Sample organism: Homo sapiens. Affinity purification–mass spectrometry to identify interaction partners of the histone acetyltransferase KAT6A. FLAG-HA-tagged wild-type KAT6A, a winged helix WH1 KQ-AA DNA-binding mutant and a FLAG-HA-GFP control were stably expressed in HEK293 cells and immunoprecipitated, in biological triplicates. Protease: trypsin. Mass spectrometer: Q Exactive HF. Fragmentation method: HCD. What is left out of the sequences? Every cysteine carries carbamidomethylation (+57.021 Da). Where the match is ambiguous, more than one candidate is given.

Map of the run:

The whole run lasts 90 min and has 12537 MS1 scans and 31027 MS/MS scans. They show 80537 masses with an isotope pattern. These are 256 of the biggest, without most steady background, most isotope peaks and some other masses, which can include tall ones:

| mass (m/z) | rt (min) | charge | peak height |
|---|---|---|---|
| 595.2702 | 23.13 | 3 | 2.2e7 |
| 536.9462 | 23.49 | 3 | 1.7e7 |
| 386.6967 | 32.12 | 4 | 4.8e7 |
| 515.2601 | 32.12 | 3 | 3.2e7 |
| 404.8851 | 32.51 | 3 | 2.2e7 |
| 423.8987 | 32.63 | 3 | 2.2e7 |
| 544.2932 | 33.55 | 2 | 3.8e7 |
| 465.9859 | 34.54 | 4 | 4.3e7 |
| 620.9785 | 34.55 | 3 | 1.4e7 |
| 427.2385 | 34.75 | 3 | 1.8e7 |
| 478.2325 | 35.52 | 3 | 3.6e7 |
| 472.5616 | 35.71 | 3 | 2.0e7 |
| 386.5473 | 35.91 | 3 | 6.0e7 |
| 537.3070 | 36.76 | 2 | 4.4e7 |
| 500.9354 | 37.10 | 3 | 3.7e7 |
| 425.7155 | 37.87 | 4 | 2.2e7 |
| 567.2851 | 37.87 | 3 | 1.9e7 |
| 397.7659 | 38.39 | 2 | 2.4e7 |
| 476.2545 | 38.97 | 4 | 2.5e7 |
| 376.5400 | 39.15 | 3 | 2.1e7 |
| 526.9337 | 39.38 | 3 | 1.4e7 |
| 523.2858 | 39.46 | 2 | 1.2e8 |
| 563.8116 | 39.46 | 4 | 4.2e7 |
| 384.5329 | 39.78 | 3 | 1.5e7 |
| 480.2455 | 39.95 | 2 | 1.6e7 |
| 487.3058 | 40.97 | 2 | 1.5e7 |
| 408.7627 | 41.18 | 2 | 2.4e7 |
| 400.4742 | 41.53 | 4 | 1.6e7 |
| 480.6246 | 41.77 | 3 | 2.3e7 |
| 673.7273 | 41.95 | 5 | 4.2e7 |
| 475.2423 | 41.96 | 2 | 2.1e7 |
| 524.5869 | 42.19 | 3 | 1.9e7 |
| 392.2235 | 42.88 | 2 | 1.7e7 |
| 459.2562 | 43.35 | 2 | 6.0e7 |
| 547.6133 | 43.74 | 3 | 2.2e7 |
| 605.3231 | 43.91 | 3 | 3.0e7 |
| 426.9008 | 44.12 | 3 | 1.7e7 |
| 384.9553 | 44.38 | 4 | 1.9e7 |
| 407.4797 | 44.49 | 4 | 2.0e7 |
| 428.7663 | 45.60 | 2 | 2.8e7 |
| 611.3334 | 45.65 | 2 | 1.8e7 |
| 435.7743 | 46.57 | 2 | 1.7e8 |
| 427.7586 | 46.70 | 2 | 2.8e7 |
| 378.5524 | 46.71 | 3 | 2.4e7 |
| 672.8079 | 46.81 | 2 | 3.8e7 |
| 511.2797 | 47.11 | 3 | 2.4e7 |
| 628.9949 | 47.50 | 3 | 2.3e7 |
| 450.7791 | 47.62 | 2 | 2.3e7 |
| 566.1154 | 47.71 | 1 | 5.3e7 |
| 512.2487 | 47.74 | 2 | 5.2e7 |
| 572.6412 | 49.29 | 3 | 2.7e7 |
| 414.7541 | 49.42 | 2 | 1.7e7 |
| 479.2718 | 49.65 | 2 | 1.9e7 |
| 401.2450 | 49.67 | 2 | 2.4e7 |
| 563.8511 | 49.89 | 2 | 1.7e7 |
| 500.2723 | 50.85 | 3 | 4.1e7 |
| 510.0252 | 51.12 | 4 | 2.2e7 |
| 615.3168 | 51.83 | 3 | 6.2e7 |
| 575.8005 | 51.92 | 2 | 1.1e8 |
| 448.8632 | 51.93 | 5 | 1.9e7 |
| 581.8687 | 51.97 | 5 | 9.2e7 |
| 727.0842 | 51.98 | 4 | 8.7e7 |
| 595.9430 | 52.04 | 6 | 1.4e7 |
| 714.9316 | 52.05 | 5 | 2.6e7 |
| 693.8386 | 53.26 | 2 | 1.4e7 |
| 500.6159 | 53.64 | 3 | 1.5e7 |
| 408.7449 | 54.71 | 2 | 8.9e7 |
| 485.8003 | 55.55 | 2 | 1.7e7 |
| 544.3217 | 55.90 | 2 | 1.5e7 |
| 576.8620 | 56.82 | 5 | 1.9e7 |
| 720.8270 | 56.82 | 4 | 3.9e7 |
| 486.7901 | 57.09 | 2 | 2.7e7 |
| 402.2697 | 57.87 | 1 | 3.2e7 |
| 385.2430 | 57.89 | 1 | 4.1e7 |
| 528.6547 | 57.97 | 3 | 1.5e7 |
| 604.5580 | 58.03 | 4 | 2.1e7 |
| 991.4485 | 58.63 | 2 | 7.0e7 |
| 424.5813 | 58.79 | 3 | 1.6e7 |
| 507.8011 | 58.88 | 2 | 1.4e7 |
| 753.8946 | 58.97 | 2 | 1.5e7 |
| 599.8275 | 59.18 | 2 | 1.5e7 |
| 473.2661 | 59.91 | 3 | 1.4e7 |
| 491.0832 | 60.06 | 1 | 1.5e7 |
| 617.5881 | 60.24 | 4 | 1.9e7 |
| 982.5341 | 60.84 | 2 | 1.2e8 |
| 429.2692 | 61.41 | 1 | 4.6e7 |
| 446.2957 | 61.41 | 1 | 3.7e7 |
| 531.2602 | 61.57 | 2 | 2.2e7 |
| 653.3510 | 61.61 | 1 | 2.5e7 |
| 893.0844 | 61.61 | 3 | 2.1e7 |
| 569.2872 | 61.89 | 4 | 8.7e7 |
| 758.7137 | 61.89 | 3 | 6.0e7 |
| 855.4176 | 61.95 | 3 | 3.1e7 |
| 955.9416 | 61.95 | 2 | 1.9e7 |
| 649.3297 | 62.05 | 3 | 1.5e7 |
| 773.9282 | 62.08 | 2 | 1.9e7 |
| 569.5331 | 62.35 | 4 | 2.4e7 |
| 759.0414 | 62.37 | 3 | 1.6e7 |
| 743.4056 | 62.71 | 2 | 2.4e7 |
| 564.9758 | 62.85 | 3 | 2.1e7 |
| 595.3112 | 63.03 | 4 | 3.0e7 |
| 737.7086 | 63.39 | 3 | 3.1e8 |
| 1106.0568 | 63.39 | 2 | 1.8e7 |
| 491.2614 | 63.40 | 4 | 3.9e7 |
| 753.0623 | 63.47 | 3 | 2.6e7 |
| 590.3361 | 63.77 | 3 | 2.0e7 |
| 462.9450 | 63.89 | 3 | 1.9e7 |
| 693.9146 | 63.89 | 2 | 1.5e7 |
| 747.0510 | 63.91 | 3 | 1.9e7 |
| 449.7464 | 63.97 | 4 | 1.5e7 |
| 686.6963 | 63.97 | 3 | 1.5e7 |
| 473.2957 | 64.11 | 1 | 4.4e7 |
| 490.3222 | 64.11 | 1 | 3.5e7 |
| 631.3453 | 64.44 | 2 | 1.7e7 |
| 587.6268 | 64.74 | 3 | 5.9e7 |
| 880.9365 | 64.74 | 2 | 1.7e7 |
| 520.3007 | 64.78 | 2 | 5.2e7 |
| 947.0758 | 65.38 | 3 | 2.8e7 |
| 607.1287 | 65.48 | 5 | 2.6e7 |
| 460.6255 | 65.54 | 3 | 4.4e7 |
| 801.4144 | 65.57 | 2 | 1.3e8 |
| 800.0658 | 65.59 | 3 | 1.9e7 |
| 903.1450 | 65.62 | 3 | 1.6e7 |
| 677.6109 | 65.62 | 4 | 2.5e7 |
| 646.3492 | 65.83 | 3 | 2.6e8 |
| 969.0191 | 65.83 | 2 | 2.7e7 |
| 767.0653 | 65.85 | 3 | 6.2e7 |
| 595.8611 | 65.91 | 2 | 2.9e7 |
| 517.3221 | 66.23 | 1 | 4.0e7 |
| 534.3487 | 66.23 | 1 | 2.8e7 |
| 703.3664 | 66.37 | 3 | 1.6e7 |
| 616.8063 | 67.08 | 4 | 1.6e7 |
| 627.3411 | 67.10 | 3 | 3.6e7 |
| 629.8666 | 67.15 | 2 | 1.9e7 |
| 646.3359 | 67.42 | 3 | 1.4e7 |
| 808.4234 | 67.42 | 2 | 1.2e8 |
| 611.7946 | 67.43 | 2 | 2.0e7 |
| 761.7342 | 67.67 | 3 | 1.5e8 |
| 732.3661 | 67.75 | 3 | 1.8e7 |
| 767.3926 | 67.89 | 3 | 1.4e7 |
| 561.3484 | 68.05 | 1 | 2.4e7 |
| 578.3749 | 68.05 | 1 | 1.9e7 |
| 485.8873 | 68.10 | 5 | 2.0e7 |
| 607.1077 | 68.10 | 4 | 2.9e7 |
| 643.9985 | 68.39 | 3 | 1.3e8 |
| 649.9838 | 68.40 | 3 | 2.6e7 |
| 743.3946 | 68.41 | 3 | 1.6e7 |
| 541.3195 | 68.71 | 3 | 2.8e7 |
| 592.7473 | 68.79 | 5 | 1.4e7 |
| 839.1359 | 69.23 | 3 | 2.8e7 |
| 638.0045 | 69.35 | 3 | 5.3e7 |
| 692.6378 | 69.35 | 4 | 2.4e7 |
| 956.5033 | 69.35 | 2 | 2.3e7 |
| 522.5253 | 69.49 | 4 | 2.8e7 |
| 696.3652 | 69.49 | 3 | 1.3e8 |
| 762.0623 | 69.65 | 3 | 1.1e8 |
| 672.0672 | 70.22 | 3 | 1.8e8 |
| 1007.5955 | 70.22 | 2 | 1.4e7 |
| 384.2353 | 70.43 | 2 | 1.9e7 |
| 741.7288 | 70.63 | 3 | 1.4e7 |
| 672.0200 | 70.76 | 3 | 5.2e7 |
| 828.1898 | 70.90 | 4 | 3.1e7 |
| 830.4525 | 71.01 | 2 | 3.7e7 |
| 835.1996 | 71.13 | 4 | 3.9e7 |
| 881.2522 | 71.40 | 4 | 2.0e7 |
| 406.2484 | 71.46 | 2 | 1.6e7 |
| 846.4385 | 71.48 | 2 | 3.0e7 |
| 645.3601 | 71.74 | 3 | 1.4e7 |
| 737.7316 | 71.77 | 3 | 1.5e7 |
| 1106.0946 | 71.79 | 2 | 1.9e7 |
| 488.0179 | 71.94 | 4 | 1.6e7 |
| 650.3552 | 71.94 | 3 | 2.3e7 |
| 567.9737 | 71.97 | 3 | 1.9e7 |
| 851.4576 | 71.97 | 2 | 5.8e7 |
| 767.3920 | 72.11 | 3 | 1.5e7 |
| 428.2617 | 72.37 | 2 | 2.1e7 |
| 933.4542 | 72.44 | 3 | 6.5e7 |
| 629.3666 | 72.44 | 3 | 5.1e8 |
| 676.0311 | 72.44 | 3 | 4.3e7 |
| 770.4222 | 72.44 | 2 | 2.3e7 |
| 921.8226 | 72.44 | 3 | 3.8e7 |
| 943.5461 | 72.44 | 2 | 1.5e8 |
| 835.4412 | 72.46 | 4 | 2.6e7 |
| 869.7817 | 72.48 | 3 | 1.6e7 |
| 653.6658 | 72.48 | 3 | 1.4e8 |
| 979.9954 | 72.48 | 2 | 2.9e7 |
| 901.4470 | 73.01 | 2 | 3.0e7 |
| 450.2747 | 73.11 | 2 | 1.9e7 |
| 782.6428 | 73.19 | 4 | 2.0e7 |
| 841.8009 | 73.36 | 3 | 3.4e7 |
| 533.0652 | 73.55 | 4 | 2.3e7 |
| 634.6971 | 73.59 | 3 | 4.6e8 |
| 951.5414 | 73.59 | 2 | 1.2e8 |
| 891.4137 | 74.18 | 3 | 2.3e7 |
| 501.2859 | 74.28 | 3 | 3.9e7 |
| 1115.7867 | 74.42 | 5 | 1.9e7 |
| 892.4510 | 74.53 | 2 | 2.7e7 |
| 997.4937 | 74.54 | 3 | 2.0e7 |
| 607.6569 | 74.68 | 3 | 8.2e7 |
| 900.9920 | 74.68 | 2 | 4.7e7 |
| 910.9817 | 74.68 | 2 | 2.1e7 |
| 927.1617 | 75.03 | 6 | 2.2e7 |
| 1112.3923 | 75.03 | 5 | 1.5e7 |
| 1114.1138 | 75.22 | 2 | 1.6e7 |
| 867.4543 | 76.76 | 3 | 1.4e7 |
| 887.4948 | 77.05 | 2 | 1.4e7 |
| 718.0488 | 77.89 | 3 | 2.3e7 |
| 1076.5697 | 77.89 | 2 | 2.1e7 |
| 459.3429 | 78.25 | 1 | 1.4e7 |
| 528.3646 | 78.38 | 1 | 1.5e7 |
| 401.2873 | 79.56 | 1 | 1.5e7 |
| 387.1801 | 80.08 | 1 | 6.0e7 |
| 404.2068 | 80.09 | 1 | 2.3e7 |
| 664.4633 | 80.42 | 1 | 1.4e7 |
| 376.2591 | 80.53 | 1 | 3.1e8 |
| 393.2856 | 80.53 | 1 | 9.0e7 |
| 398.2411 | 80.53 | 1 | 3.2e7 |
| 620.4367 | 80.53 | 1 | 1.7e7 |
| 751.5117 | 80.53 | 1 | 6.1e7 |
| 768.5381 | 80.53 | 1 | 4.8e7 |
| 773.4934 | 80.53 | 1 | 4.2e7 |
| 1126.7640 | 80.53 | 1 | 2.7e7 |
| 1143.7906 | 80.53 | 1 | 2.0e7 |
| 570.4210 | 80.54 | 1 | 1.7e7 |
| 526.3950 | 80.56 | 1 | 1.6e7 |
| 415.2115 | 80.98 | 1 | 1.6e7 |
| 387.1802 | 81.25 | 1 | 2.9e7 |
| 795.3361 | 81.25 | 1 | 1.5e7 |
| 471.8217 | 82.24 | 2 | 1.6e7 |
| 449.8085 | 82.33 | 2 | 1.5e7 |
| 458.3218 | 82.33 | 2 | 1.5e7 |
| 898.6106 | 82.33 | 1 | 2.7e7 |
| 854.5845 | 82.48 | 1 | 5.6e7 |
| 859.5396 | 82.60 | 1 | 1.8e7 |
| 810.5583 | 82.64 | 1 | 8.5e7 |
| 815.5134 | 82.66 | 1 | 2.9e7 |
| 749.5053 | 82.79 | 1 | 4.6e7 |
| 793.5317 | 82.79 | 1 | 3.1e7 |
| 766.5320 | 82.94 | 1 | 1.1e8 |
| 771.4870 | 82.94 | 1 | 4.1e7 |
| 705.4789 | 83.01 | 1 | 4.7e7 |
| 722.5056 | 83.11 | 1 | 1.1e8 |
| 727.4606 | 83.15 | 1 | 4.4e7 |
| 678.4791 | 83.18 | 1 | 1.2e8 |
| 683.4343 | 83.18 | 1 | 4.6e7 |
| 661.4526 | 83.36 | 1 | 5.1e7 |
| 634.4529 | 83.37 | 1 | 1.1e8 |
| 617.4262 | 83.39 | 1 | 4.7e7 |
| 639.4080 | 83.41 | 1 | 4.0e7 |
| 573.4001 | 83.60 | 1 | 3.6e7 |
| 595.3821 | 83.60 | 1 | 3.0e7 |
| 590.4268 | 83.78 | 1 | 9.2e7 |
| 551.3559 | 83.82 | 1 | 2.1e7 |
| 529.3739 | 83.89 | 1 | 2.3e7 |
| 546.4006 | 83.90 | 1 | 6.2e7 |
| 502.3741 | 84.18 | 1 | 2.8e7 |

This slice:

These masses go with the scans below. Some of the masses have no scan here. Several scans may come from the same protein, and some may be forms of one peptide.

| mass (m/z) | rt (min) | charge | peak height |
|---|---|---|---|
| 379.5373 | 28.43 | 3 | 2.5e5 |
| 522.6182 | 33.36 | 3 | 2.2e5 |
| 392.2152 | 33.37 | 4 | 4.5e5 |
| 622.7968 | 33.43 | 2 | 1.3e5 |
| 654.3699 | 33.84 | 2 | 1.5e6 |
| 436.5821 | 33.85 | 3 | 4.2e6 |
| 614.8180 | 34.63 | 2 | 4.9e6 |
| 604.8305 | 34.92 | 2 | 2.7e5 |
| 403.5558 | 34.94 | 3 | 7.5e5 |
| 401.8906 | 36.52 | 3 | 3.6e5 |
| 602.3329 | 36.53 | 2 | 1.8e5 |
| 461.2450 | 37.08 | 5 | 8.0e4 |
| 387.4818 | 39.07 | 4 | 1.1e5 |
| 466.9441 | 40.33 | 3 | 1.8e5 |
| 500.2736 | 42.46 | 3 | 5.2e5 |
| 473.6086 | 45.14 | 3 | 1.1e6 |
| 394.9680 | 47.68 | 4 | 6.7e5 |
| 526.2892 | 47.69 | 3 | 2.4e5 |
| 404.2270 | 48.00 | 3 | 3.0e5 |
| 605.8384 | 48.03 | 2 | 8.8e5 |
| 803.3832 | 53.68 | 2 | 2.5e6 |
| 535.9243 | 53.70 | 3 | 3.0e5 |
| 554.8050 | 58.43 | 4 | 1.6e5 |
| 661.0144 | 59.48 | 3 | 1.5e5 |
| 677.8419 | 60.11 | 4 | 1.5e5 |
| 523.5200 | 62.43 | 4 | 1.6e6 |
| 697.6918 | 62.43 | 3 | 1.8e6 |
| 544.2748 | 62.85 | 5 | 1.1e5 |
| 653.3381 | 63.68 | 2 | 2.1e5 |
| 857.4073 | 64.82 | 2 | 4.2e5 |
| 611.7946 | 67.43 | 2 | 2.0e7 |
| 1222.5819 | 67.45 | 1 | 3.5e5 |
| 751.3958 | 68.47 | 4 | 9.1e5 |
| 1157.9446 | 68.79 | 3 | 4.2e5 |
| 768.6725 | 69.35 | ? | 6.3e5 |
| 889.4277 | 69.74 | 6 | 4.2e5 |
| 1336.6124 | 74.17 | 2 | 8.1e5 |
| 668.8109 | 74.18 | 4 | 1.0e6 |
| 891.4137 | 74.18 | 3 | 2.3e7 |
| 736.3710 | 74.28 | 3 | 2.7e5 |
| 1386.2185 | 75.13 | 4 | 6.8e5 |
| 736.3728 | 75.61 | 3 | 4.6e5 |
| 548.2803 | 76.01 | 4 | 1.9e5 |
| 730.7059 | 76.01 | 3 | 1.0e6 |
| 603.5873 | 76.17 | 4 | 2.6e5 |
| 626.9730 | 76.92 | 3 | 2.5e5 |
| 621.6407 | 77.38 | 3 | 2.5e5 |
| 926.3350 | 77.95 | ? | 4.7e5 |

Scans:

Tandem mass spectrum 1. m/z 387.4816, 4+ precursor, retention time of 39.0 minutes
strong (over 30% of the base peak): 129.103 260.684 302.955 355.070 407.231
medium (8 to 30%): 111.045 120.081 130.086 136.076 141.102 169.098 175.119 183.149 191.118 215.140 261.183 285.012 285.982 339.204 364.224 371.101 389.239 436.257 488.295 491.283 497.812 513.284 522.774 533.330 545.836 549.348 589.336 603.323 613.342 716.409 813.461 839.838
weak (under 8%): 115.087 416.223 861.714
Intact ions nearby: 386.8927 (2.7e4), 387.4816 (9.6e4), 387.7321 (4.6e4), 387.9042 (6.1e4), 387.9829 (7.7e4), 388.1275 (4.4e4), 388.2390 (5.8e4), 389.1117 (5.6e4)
Best match: QVKPLPAPLDGQRK (probable, 90%)
What each peak is: y7²⁺ 407.23, y1-H2O 129.10, y5 603.32, y7 813.46, y4 488.30, y6 716.41, b4-NH3 436.26, y1-NH3 130.09, y9²⁺ 491.28, b5-NH3 549.35, b3-NH3 339.20

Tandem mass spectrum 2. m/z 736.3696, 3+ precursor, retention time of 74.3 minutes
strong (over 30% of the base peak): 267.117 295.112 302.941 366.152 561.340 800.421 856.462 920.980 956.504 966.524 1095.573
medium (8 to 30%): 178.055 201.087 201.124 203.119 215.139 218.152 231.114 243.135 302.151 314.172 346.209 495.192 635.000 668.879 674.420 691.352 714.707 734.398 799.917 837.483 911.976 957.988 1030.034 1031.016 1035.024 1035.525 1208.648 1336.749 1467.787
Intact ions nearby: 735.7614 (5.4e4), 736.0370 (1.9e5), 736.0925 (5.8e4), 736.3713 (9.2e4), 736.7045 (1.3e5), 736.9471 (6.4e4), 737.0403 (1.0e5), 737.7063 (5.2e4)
Best match: M[Oxidation]FAEIMMKIEEYISKQAK selected as M+1 (confident, 99%)
What each peak is: a2 267.12, y16²⁺ 956.50, b2 295.11, y9 1095.57, y15²⁺ 920.98, b3 366.15, y14²⁺ 856.46, y5 561.34, y8 966.52, y13²⁺ M+1 800.42, y13²⁺ 799.92, y10 1208.65, prec-CH4SO³⁺ 714.71, y7 837.48, y6 674.42, int EI-CO 215.14, y11²⁺ 668.88, b3-CH4SO 302.15, y17²⁺ 1030.03, b4 495.19, int EI 243.14, y15-H2O²⁺ 911.98, y3 346.21, y11 1336.75, b2-CH4SO 231.11, y12 1467.79, int AE 201.09, y2 218.15, int AEI 314.17, y12²⁺ 734.40, y2-NH3 201.12

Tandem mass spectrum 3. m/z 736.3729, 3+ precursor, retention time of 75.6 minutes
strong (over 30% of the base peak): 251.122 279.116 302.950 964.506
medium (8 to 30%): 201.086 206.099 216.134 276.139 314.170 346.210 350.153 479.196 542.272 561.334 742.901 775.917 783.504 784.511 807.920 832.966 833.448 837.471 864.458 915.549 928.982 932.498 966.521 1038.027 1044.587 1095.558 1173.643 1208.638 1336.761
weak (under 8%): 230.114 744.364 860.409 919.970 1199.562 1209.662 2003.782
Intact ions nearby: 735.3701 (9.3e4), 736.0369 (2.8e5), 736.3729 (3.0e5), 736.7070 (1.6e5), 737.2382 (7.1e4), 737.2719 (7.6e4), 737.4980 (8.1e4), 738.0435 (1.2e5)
Best match: MFAEIM[Oxidation]MKIEEYISKQAK selected as M+1 (possible, 50%) / MFAEIMM[Oxidation]KIEEYISKQAK selected as M+1 (possible, 50%)
Localization is not certain.
What each peak is for the leading candidate: a2 251.12, y16²⁺ 964.51, b2 279.12, y16-CH4SO²⁺ 932.50, y13²⁺ 807.92, y9 1095.56, y5 561.33, y14²⁺ 864.46, b3 350.15, y10 1208.64, int AEI 314.17, y17²⁺ 1038.03, y8 966.52, y13-CH4SO²⁺ 775.92, b4 479.20, y15²⁺ 928.98, y11 1336.76, y7 837.47, int SK 216.13, y3 346.21, int AE 201.09, y15-H2O²⁺ 919.97

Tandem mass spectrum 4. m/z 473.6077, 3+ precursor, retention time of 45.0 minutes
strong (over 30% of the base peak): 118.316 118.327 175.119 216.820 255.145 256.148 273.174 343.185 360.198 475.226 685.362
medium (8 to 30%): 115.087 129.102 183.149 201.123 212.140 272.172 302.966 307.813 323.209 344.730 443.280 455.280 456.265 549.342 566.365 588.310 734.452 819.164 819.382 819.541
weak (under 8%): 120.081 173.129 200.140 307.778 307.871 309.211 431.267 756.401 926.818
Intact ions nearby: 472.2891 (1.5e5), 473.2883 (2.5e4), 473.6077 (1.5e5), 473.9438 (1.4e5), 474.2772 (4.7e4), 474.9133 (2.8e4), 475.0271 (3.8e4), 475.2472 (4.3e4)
Against scan 1, the neutral mass is about 128.10 Da lighter. Moved by the same mass, divided by the ion's charge: that scan's y4 to 360.20 (y3 here), y5 to 475.23 (y4 here), y6 to 588.31 (y5 here), y7 to 685.36 (y6 here), y7²⁺ to 343.19 (y6²⁺ here).
Best match: QVKPLPAPLDGQR (confident, 99%)
What each peak is: y6 685.36, y1 175.12, y3 360.20, y6²⁺ 343.19, y4 475.23, y5 588.31, b5-NH3 549.34, b7 734.45, b6-H2O²⁺ 323.21, b5 566.37, y7 756.40, a2 200.14

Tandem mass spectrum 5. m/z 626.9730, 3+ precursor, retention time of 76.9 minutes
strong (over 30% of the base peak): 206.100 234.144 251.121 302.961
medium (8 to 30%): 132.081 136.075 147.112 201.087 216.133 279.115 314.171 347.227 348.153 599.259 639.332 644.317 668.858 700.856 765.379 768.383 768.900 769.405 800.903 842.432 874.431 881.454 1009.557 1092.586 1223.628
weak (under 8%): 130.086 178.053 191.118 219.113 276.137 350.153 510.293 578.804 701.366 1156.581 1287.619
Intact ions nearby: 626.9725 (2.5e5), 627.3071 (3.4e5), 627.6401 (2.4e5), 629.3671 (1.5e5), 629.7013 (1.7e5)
Best match: MFAEIMM[Oxidation]KIEEYISK (probable, 95%)
What each peak is: a2 251.12, y2 234.14, y13²⁺ 800.90, b2 279.12, y13-CH4SO²⁺ M+1 769.41, y13-CH4SO²⁺ 768.90, y6 768.38, y10²⁺ 644.32, y7 881.45, y8 1009.56, y14²⁺ 874.43, y11-CH4SO²⁺ 668.86, imm(Y) 136.08, int AE 201.09, y11²⁺ 700.86, y3 347.23, int FAE 348.15, y9-CH4SO 1092.59, y1 147.11, int AEI 314.17, y2-H2O 216.13, y14-CH4SO²⁺ 842.43, y10-CH4SO 1223.63, y5 639.33, y12²⁺ 765.38, y4 510.29, b3 350.15, y10 1287.62, int FA-CO 191.12, int M[Oxidation]K 276.14, y1-NH3 130.09, y9²⁺ 578.80, int FA 219.11, y9 1156.58

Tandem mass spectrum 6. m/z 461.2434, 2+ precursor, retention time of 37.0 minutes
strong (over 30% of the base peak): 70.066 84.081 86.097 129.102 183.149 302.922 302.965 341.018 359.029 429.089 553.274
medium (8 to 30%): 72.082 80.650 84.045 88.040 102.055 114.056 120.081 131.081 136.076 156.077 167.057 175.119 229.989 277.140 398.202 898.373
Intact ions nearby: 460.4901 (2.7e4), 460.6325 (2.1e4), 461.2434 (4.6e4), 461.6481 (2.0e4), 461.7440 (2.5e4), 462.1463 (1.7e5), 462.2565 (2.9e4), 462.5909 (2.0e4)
Best match: none found

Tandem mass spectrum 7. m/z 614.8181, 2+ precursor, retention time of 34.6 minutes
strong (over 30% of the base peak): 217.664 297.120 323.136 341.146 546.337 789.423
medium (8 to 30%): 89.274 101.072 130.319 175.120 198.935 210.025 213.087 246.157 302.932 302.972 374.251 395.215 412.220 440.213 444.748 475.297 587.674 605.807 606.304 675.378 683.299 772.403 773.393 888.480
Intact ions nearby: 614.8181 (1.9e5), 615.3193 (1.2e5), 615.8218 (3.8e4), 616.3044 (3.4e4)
Best match: [Gln->pyro-Glu]-QTQVNEATKAR (confident, 99%)
What each peak is: y7 789.42, b3 341.15, b3-H2O 323.14, y5 546.34, y6 675.38, y8 888.48, y4 475.30, y1 175.12, y7²⁺ 395.22, y7-NH3 772.40, imm(Q) 101.07, prec-NH3²⁺ 606.30, y2 246.16, y3 374.25, b6 683.30, y8²⁺ 444.75, prec-H2O²⁺ 605.81, b4 440.21, a4 412.22, b2 213.09

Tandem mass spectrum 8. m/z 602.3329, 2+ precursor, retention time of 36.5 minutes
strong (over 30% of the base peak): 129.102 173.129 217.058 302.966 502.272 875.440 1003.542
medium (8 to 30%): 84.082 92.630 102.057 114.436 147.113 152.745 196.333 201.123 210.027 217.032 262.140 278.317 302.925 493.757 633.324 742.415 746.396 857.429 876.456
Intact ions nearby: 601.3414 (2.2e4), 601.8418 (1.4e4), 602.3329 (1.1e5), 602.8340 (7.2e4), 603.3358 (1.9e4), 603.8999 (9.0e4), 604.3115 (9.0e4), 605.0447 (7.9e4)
Best match: TVKELGNSLDK (confident, 99%)
What each peak is: y1-H2O 129.10, a2 173.13, y9²⁺ 502.27, y8 875.44, y9 1003.54, imm(K-NH3) 84.08, y7 746.40, y6 633.32, y8-H2O 857.43, y1 147.11, y2 262.14, y9-NH3²⁺ 493.76, b2 201.12, b7 742.42

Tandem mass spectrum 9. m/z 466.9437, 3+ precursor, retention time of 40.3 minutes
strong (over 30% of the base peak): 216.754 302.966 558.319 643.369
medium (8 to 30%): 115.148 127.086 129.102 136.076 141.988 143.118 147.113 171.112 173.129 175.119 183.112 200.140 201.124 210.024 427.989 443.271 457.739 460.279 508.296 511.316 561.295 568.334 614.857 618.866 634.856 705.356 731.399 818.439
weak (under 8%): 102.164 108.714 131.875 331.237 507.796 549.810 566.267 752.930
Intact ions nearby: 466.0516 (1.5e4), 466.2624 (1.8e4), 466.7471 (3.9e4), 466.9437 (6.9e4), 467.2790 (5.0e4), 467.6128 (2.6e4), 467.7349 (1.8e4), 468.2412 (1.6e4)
Best match: LGLTEIRKQANR (confident, 99%)
What each peak is: y11²⁺ 643.37, y9²⁺ 558.32, y10²⁺ 614.86, a2 143.12, y7²⁺ 443.27, b9-H2O²⁺ 511.32, y11-NH3²⁺ 634.86, b2 171.11, y8²⁺ M+1 508.30, y1 175.12, y8²⁺ 507.80, y9-NH3²⁺ 549.81

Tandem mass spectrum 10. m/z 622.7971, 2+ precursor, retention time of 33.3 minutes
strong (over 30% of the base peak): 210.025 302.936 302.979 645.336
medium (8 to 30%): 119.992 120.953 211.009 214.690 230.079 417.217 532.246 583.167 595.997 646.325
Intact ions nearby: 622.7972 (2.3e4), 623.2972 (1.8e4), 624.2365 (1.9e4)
Best match: [Acetyl]-ADNEKLDNQR (likely, 80%) / ADNEK[Acetyl]LDNQR (unlikely, 10%)
Localization is not certain.
What each peak is for the leading candidate: y5 645.34, y4 532.25, y3 417.22

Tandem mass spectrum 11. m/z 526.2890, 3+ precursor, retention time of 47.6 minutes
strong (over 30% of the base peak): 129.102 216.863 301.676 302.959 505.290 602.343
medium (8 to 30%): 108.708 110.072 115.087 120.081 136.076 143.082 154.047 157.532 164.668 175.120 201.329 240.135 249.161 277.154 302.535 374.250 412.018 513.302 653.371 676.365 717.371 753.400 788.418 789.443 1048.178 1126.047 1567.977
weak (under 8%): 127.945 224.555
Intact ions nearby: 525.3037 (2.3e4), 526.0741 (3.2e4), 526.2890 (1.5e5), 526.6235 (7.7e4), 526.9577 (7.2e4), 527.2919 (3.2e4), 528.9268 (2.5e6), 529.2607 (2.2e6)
Best match: AAEKLYLADPMKAR (confident, 99%)
What each peak is: y5²⁺ 301.68, y5 602.34, y4 505.29, y3 374.25, b6 676.37, a2 115.09, b7 789.44, y11²⁺ 653.37, y6 717.37, b2 143.08, b5 513.30, y1 175.12, int LY 277.15, y13²⁺ 753.40, int LY-CO 249.16, imm(Y) 136.08

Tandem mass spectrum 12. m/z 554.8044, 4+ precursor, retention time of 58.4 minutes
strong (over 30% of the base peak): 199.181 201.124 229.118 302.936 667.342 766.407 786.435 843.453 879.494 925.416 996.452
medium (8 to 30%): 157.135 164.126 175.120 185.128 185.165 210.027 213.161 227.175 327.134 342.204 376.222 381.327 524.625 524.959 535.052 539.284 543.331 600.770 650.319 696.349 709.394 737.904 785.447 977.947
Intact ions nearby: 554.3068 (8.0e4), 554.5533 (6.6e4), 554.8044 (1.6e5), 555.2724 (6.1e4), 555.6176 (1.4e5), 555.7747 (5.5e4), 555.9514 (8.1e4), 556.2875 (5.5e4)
Best match: ILATMNPGGDFGKKELSPALR selected as M+1 (probable, 90%)
What each peak is: y15²⁺ 786.44, a2 199.18, y16²⁺ 843.45, y7 785.45, y15³⁺ M+1 524.96, y1 175.12, y15³⁺ 524.63, y14²⁺ 737.90, y13²⁺ 709.39, y5 543.33, b2 227.18

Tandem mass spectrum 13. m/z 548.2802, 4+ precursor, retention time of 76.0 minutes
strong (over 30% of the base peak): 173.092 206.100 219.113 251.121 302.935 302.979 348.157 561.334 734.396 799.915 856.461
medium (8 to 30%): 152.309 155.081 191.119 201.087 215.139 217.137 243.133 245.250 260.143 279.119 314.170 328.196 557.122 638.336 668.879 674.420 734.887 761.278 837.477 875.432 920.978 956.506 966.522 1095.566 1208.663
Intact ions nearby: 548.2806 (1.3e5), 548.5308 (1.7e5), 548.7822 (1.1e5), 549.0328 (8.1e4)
Relative to scan 5, this peptide measures about 311.19 Da heavier. Recurring here: scan 5's b2. Shifted by that mass, divided by the ion's charge: scan 5's y9²⁺ to 734.40 (y12²⁺ here), y10²⁺ to 799.92 (y13²⁺ here), y11²⁺ to 856.46 (y14²⁺ here), y12²⁺ to 920.98 (y15²⁺ here), y13²⁺ to 956.51 (y16²⁺ here).
Best match: MFAEIMMKIEEYISKQAK (confident, 99%)
What each peak is: a2 251.12, y13²⁺ 799.92, y5 561.33, y14²⁺ 856.46, int FA 219.11, int AE-CO 173.09, y12²⁺ 734.40, int FAE 348.16, int FA-CO 191.12, y9 1095.57, y6 674.42, y11²⁺ 668.88, int AE 201.09, y15²⁺ 920.98, y7 837.48, y8 966.52, int EI-CO 215.14, int AEI 314.17, y16²⁺ 956.51, y10 1208.66, y3-H2O 328.20, b2 279.12, int EI 243.13, int MK 260.14

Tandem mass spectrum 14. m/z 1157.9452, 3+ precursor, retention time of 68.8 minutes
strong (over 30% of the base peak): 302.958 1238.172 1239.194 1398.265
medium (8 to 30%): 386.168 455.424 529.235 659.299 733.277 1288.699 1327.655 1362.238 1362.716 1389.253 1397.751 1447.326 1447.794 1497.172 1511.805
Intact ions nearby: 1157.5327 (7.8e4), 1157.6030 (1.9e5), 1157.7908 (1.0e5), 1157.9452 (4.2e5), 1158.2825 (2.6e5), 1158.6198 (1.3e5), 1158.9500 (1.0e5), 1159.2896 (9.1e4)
Best match: SSGTASSVAFTPLQGLEIVNPQAAEKKVAEANQK selected as M+1 (possible, 60%)
What each peak is: y23²⁺ 1238.17, y26²⁺ 1397.75, y25²⁺ 1362.24, y14 1511.81, y24²⁺ 1288.70, y26-NH3²⁺ 1389.25, b8-H2O 659.30, b5-H2O 386.17

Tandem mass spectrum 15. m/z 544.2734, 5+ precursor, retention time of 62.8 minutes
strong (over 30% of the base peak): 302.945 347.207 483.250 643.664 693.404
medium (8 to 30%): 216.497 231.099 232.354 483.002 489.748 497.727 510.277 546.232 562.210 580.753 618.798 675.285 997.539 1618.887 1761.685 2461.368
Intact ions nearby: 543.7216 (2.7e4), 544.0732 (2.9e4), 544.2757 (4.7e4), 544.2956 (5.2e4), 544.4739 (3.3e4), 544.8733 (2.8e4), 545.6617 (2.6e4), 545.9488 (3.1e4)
Best match: ISDTEELPEFKSFEELEPPKHSK selected as M+1 (possible, 60%)
What each peak is: y6 693.40, y6²⁺ 347.21, y16³⁺ 643.66, b6 675.29

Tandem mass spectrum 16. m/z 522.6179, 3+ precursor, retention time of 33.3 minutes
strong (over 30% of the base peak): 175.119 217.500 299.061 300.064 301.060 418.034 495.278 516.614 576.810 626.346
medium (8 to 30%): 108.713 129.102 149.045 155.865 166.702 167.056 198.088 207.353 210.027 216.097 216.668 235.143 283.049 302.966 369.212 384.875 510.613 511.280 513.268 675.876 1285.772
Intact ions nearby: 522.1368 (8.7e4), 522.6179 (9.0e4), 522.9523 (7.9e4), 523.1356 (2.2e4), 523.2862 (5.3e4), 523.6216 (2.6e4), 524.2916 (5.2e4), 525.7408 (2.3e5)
Best match: QSVVYGGKSTIRDR (probable, 90%)
What each peak is: y10²⁺ 576.81, prec-H2O³⁺ 516.61, y11²⁺ 626.35, y9²⁺ 495.28, y1 175.12, y12²⁺ 675.88, b2-H2O 198.09, b2 216.10

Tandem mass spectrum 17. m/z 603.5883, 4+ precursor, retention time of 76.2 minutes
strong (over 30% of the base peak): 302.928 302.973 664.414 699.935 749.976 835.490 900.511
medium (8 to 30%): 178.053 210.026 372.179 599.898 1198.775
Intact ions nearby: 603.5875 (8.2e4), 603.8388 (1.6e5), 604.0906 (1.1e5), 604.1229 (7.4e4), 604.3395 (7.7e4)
Best match: AALEEVEGDVAELELKLDKLVK (possible, 60%)
What each peak is: y12²⁺ 699.94, y15²⁺ 835.49, y11²⁺ 664.41, y10 1198.78, int LEE 372.18, y10²⁺ 599.90

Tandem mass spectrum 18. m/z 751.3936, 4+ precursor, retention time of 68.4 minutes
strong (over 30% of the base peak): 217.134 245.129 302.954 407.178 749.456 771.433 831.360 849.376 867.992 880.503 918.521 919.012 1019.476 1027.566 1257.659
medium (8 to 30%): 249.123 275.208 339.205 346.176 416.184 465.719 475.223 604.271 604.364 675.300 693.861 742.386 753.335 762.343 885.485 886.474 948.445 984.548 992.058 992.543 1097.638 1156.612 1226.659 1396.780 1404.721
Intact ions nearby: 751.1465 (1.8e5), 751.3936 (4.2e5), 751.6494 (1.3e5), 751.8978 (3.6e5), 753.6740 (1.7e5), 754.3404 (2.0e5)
Best match: DRSSGTASSVAFTPLQGLEIVNPQAAEKK selected as M+1 (confident, 99%)
What each peak is: y16²⁺ 867.99, y19²⁺ 1027.57, b9-H2O 831.36, b9 849.38, b11 1019.48, y7 771.43, y17²⁺ 918.52, y18²⁺ 992.06, y13 1396.78, y8 885.49, y9 984.55, b10-H2O²⁺ 465.72, int FTP 346.18, y2 275.21, y10 1097.64, b9-H2O²⁺ 416.18, b10 948.45, y11 1226.66, int PLQ 339.21, b8 762.34, b6 604.27, b7 675.30, int FT 249.12

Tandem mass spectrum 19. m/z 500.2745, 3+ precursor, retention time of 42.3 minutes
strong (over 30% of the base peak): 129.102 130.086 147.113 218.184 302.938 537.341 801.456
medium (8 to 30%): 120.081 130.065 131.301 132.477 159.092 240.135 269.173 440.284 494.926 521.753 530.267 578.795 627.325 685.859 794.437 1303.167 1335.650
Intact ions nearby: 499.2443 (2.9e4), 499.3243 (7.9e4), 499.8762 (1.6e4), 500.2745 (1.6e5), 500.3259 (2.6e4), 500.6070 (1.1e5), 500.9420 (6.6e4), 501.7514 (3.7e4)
Best match: KFDKWQEPPPVK (confident, 99%)
What each peak is: y1-H2O 129.10, y5 537.34, y1 147.11, y1-NH3 130.09, b8²⁺ 530.27, y4 440.28, imm(W) 159.09, b8-NH3²⁺ 521.75, b9²⁺ 578.80, imm(F) 120.08, y7 794.44, y5²⁺ 269.17, y11²⁺ 685.86, b10²⁺ 627.33

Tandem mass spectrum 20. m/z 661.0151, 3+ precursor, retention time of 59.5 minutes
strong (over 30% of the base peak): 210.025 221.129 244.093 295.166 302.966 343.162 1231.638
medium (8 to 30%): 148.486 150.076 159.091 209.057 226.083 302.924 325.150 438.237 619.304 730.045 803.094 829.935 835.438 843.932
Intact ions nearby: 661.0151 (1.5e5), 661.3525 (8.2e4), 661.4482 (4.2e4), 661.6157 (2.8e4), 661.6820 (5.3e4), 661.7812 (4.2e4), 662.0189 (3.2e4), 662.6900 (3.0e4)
Best match: ENVLYKKQEGTPEGLYL (probable, 90%)
What each peak is: b3 343.16, b2 244.09, y2 295.17, b3-H2O 325.15, b5 619.30, b2-H2O 226.08, b4-H2O 438.24, b15²⁺ 843.93

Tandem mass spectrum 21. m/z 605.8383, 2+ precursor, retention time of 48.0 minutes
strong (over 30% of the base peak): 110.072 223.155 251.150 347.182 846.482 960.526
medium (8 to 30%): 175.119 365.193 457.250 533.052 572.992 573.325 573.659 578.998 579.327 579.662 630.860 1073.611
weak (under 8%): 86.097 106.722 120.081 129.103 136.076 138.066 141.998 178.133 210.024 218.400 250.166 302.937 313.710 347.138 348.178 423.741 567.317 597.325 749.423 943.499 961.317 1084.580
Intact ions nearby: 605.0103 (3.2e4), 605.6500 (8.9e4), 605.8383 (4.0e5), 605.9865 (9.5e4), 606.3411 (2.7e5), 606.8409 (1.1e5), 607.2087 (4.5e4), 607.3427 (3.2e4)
Best match: HLNPGLQLYR (confident, 99%)
What each peak is: y8 960.53, imm(H) 110.07, b2 251.15, a2 223.16, y7 846.48, b3-H2O 347.18, y9 1073.61, y4 579.33, b3 365.19, y1 175.12, imm(L/I) 86.10, y7²⁺ 423.74, y8-NH3 943.50, y6 749.42, imm(Y) 136.08, prec-NH3²⁺ 597.33

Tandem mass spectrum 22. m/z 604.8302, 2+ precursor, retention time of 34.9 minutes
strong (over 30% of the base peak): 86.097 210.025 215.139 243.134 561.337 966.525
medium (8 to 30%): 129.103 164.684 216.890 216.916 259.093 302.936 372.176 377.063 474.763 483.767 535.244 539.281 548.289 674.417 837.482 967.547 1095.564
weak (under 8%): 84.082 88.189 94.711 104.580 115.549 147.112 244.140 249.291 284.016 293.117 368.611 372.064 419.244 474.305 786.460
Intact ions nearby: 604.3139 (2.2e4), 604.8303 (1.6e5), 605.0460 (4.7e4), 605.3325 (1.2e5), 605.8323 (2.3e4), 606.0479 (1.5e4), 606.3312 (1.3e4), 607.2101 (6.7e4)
Compared with scan 13, this peptide measures about 981.45 Da lighter. Recurring here: that scan's y5, y6, y7, y8 and y9.
Best match: IEEYISKQAK (confident, 99%)
What each peak is: imm(L/I) 86.10, b2 243.13, a2 215.14, y8 966.53, y5 561.34, y7 837.48, y6 674.42, y9 1095.56, b3 372.18, y9²⁺ 548.29, y8-H2O²⁺ 474.76, y9-H2O²⁺ 539.28, b4 535.24, y8²⁺ 483.77, y1-H2O 129.10, int EE 259.09, y4 474.31, y7²⁺ 419.24, y1 147.11, imm(K-NH3) 84.08

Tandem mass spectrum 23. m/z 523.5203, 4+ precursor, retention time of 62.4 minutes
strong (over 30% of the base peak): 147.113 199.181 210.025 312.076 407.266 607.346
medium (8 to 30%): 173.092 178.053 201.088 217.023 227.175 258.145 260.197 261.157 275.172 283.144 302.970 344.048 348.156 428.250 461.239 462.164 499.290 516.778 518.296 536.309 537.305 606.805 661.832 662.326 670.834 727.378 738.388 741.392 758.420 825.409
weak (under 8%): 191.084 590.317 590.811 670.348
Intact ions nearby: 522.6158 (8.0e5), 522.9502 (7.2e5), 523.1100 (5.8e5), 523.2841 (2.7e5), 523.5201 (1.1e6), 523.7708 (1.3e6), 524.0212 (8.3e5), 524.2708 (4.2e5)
Best match: KVAEANQKYFSSMAEFLK (confident, 99%)
What each peak is: y5 607.35, y1 147.11, y3 407.27, y4 536.31, int AEF 348.16, y6 738.39, y2 260.20, int AE 201.09, b7 741.39, b5 499.29, b9²⁺ 516.78, b4 428.25, int AE-CO 173.09, int AEFL 461.24, y4-H2O 518.30, b10²⁺ 590.32

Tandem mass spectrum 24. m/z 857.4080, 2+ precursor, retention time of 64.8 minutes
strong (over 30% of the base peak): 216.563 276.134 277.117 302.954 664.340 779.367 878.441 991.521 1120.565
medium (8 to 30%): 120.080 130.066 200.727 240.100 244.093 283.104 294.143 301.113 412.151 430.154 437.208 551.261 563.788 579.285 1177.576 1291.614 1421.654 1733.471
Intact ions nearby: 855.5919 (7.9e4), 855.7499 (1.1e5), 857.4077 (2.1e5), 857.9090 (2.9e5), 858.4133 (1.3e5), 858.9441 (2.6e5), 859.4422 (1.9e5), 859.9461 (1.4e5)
Best match: none found

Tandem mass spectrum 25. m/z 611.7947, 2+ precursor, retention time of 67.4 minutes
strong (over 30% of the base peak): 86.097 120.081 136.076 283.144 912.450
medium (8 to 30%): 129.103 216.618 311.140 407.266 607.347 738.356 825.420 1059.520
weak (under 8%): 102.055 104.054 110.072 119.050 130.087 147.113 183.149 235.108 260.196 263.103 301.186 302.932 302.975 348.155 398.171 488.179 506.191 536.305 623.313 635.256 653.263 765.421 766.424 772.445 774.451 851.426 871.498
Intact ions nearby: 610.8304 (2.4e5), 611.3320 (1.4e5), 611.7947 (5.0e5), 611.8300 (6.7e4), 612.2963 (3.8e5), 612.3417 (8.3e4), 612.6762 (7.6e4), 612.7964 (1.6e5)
Against scan 23, this peptide measures about 868.48 Da lighter. The peaks in common include scan 23's y1, y2, y3, y4 and y5.
Best match: YFSSMAEFLK (confident, 99%)
What each peak is: imm(Y) 136.08, a2 283.14, y8 912.45, imm(F) 120.08, imm(L/I) 86.10, y1-H2O 129.10, b2 311.14, y3 407.27, y9 1059.52, y7 825.42, y5 607.35, y1 147.11, int FS 235.11, y2 260.20, y4 536.31, imm(E) 102.06, int AEF 348.16, y1-NH3 130.09, imm(M) 104.05, b3 398.17

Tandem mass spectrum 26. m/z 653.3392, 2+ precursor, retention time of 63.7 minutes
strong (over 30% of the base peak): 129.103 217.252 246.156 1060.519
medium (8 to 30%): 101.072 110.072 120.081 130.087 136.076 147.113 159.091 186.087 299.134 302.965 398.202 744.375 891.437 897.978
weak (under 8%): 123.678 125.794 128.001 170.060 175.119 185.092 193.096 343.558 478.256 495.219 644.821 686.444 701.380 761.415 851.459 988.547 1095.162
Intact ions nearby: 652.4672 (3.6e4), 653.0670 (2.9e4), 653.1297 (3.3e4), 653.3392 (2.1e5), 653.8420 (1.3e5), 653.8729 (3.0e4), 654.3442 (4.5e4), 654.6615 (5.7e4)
Best match: [Acetyl]-AANVFPFRDAR (confident, 99%)
What each peak is: y2 246.16, b9 1060.52, imm(F) 120.08, b3 299.13, int AN 186.09, y6-NH3 744.38, b4 398.20, y7-NH3 891.44, y1 175.12, b2 185.09, prec-NH3²⁺ 644.82

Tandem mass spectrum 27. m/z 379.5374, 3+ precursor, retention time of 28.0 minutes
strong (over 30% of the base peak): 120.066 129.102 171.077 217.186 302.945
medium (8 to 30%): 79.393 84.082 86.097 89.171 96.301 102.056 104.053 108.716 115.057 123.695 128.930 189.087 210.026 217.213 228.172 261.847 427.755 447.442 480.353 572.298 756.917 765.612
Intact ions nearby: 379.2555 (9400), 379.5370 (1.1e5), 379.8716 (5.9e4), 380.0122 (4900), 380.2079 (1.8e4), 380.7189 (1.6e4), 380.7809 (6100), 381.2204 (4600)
Best match: VKGEKSGLMST (possible, 60%)
What each peak is: y1 120.07, imm(M) 104.05, y2-H2O 189.09, imm(K-NH3) 84.08, y1-H2O 102.06, imm(L/I) 86.10, b2 228.17

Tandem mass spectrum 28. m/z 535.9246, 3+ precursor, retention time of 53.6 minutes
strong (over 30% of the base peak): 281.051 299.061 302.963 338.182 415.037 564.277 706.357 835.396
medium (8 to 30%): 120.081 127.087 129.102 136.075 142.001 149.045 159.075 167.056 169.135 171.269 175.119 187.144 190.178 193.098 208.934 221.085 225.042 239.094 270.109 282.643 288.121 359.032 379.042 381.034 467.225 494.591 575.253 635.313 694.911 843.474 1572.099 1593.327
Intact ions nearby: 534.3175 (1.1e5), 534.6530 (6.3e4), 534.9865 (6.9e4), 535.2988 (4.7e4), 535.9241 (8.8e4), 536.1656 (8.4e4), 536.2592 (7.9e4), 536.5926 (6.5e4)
Best match: ASEVMGPVEAAPEYR (confident, 99%)
What each peak is: y4 564.28, y2 338.18, y6 706.36, y7 835.40, y4²⁺ 282.64, y5 635.31, b3 288.12, b2 159.08, b3-H2O 270.11, imm(Y) 136.08, y3 467.23, y1 175.12, b6 575.25

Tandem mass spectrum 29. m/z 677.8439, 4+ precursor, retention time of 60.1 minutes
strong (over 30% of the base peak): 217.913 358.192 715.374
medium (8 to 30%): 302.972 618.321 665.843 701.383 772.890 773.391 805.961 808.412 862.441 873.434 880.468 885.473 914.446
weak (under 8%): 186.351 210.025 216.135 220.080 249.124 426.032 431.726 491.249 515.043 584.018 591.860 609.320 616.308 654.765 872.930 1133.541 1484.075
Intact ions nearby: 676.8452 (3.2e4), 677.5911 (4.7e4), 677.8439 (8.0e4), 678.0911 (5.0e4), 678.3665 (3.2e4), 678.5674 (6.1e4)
Best match: SKGLSMDRELVNVDAETFPGTQGQK selected as M+1 (probable, 90%)
What each peak is: y7 715.37, y7²⁺ 358.19, b14²⁺ M+1 773.39, b12²⁺ 665.84, b14²⁺ 772.89, b16²⁺ M+1 873.43, b17-H2O²⁺ 914.45, b15²⁺ 808.41, y6 618.32, y8 862.44, b2 216.14, b16²⁺ 872.93, int TF 249.12, y8²⁺ 431.73

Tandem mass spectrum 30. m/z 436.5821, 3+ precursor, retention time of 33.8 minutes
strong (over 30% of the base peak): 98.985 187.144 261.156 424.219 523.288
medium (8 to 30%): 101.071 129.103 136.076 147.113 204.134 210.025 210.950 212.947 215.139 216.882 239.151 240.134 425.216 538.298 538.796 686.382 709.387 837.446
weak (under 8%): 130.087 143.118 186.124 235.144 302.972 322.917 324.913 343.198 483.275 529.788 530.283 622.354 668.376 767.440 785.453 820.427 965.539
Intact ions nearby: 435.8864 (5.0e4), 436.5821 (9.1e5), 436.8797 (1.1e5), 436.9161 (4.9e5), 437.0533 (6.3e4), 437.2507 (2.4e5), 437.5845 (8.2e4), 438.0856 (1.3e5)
Best match: TLQKQSVVYGGK (confident, 99%)
What each peak is: a2 187.14, y4 424.22, y5 523.29, y3 261.16, y1-H2O 129.10, y10-NH3²⁺ 538.80, b2 215.14, y10-H2O²⁺ 538.30, y2 204.13, imm(Q) 101.07, y7 709.39, imm(Y) 136.08, y8 837.45, b6 686.38, y1 147.11, b6-H2O 668.38, y6 622.35, y8-NH3 820.43, y2-H2O 186.12, y1-NH3 130.09, b7 785.45, y9²⁺ 483.28, b3 343.20, b7-H2O 767.44, y9 965.54

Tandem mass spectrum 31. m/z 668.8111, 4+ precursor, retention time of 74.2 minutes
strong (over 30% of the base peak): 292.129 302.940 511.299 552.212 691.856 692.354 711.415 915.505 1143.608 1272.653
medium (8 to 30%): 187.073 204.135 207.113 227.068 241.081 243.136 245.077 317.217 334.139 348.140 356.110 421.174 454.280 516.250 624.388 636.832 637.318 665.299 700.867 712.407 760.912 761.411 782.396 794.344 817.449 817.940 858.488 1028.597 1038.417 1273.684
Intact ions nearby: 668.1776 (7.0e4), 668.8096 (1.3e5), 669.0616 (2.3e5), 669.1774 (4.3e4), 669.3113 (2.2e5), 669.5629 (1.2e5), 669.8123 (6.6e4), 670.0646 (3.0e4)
Best match: MSFGEIEEDAYQEDLGFSLGHLGK (confident, 99%)
What each peak is: y9 915.51, y7 711.42, y13-NH3²⁺ 692.35, y5 511.30, y12 1272.65, y13-H2O²⁺ 691.86, int YQ 292.13, y11 1143.61, b5 552.21, int ED 245.08, y2 204.14, y8 858.49, y10 1028.60, y14²⁺ 782.40, y3 317.22, y12²⁺ 636.83, int FGE 334.14, y4 454.28, y6 624.39, int YQE 421.17, b7 794.34, b9 1038.42, int EI 243.14, y13²⁺ 700.87, b6 665.30, int ED-H2O 227.07, b3-H2O 348.14, int GE 187.07

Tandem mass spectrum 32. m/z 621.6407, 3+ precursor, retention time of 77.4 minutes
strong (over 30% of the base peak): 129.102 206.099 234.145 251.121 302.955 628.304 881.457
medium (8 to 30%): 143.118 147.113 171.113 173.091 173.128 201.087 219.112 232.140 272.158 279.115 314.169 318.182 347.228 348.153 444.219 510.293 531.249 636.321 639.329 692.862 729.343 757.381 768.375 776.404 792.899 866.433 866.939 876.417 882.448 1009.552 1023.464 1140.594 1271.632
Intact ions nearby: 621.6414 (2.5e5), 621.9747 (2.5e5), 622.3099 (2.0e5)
Relative to scan 5, this peptide measures about 16.00 Da lighter. Recurring here: that scan's y1, y2, y3, y4, y5, y6, y7 and y8. Shifted by that mass, divided by the ion's charge: that scan's y9 to 1140.59, y10 to 1271.63, y10²⁺ to 636.32, y11²⁺ to 692.86, y12²⁺ to 757.38.
Best match: MFAEIMMKIEEYISK (confident, 99%)
What each peak is: a2 251.12, y2 234.15, y1-H2O 129.10, y7 881.46, int AEI 314.17, y8 1009.55, y13²⁺ 792.90, y10 1271.63, y9 1140.59, y6 768.38, b2 279.12, y14²⁺ M+1 866.94, y11²⁺ 692.86, int FAE 348.15, int FA 219.11, y14²⁺ 866.43, int AE 201.09, y5 639.33, y1 147.11, y3 347.23, y4 510.29, y10²⁺ 636.32, int AE-CO 173.09, y12²⁺ 757.38

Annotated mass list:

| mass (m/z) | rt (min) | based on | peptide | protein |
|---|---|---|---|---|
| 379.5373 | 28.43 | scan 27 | VKGEKSGLMST (uncertain) | PRPF31, if the peptide is right |
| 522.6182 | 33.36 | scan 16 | QSVVYGGKSTIRDR | PRPF31 |
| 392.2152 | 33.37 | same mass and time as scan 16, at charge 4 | QSVVYGGKSTIRDR | PRPF31 |
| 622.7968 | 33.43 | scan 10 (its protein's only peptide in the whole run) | [Acetyl]-ADNEKLDNQR (site uncertain) | KPNA4 (rests on one peptide) |
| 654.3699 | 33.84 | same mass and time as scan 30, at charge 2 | TLQKQSVVYGGK | PRPF31 |
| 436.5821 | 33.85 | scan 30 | TLQKQSVVYGGK | PRPF31 |
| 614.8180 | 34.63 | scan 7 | [Gln->pyro-Glu]-QTQVNEATKAR | PRPF31 |
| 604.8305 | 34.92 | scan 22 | IEEYISKQAK | PRPF31 |
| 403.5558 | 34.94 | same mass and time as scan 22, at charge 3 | IEEYISKQAK | PRPF31 |
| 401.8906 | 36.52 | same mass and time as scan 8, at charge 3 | TVKELGNSLDK | PRPF31 |
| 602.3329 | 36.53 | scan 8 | TVKELGNSLDK | PRPF31 |
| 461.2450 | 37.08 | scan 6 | unknown | - |
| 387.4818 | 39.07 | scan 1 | QVKPLPAPLDGQRK | PRPF31 |
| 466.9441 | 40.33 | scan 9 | LGLTEIRKQANR | PRPF31 |
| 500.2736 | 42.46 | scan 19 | KFDKWQEPPPVK | PRPF31 |
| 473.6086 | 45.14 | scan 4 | QVKPLPAPLDGQR | PRPF31 |
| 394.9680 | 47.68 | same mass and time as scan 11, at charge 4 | AAEKLYLADPMKAR | SRP9 |
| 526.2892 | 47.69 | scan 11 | AAEKLYLADPMKAR | SRP9 |
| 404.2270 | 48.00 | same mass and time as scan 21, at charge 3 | HLNPGLQLYR | ACAP2 |
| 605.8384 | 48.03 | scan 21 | HLNPGLQLYR | ACAP2 |
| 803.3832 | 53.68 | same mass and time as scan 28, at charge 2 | ASEVMGPVEAAPEYR | PRPF31 |
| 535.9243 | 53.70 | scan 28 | ASEVMGPVEAAPEYR | PRPF31 |
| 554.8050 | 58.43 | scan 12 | ILATMNPGGDFGKKELSPALR selected as M+1 | MDN1 |
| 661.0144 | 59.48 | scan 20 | ENVLYKKQEGTPEGLYL | PSMC1 |
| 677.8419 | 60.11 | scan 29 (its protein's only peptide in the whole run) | SKGLSMDRELVNVDAETFPGTQGQK selected as M+1 | GPRASP2 (rests on one peptide) |
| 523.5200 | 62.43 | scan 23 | KVAEANQKYFSSMAEFLK | PRPF31 |
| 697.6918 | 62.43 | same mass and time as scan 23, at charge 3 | KVAEANQKYFSSMAEFLK | PRPF31 |
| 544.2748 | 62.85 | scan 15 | ISDTEELPEFKSFEELEPPKHSK selected as M+1 (uncertain) | PHKB, if the peptide is right |
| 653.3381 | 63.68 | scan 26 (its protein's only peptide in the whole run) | [Acetyl]-AANVFPFRDAR | ACTR5 (rests on one peptide) |
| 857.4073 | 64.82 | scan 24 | unknown | - |
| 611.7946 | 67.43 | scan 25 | YFSSMAEFLK | PRPF31 |
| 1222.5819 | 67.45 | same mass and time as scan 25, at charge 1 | YFSSMAEFLK | PRPF31 |
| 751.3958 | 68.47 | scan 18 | DRSSGTASSVAFTPLQGLEIVNPQAAEKK selected as M+1 | PRPF31 |
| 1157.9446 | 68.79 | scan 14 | SSGTASSVAFTPLQGLEIVNPQAAEKKVAEANQK selected as M+1 (uncertain) | PRPF31, if the peptide is right |
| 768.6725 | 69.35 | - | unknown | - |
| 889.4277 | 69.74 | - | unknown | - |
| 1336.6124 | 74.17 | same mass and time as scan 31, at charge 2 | MSFGEIEEDAYQEDLGFSLGHLGK | PRPF31 |
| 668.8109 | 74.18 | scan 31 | MSFGEIEEDAYQEDLGFSLGHLGK | PRPF31 |
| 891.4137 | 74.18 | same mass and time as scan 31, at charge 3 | MSFGEIEEDAYQEDLGFSLGHLGK | PRPF31 |
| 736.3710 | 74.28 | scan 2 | M[Oxidation]FAEIMMKIEEYISKQAK selected as M+1 | PRPF31 |
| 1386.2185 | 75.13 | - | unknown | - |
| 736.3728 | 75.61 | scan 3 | MFAEIM[Oxidation]MKIEEYISKQAK selected as M+1 (site uncertain) | PRPF31 |
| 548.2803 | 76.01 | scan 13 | MFAEIMMKIEEYISKQAK | PRPF31 |
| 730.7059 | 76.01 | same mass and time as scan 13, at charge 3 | MFAEIMMKIEEYISKQAK | PRPF31 |
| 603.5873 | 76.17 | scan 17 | AALEEVEGDVAELELKLDKLVK (uncertain) | ACAP2, if the peptide is right |
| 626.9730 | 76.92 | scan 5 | MFAEIMM[Oxidation]KIEEYISK | PRPF31 |
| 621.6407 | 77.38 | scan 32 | MFAEIMMKIEEYISK | PRPF31 |
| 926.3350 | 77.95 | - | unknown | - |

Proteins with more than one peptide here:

- Scans 1, 2, 3, 4, 5, 7, 8, 9, 13, 16, 18, 19, 22, 23, 25, 28, 30, 31 and 32: 16 peptides of U4/U6 small nuclear ribonucleoprotein Prp31 (PRPF31, Q8WWY3). These scans cover residues 59-91, 138-148, 327-352, 366-401, 409-419 and 427-488 of its 499 residues. Scans 14 and 27 may belong here too.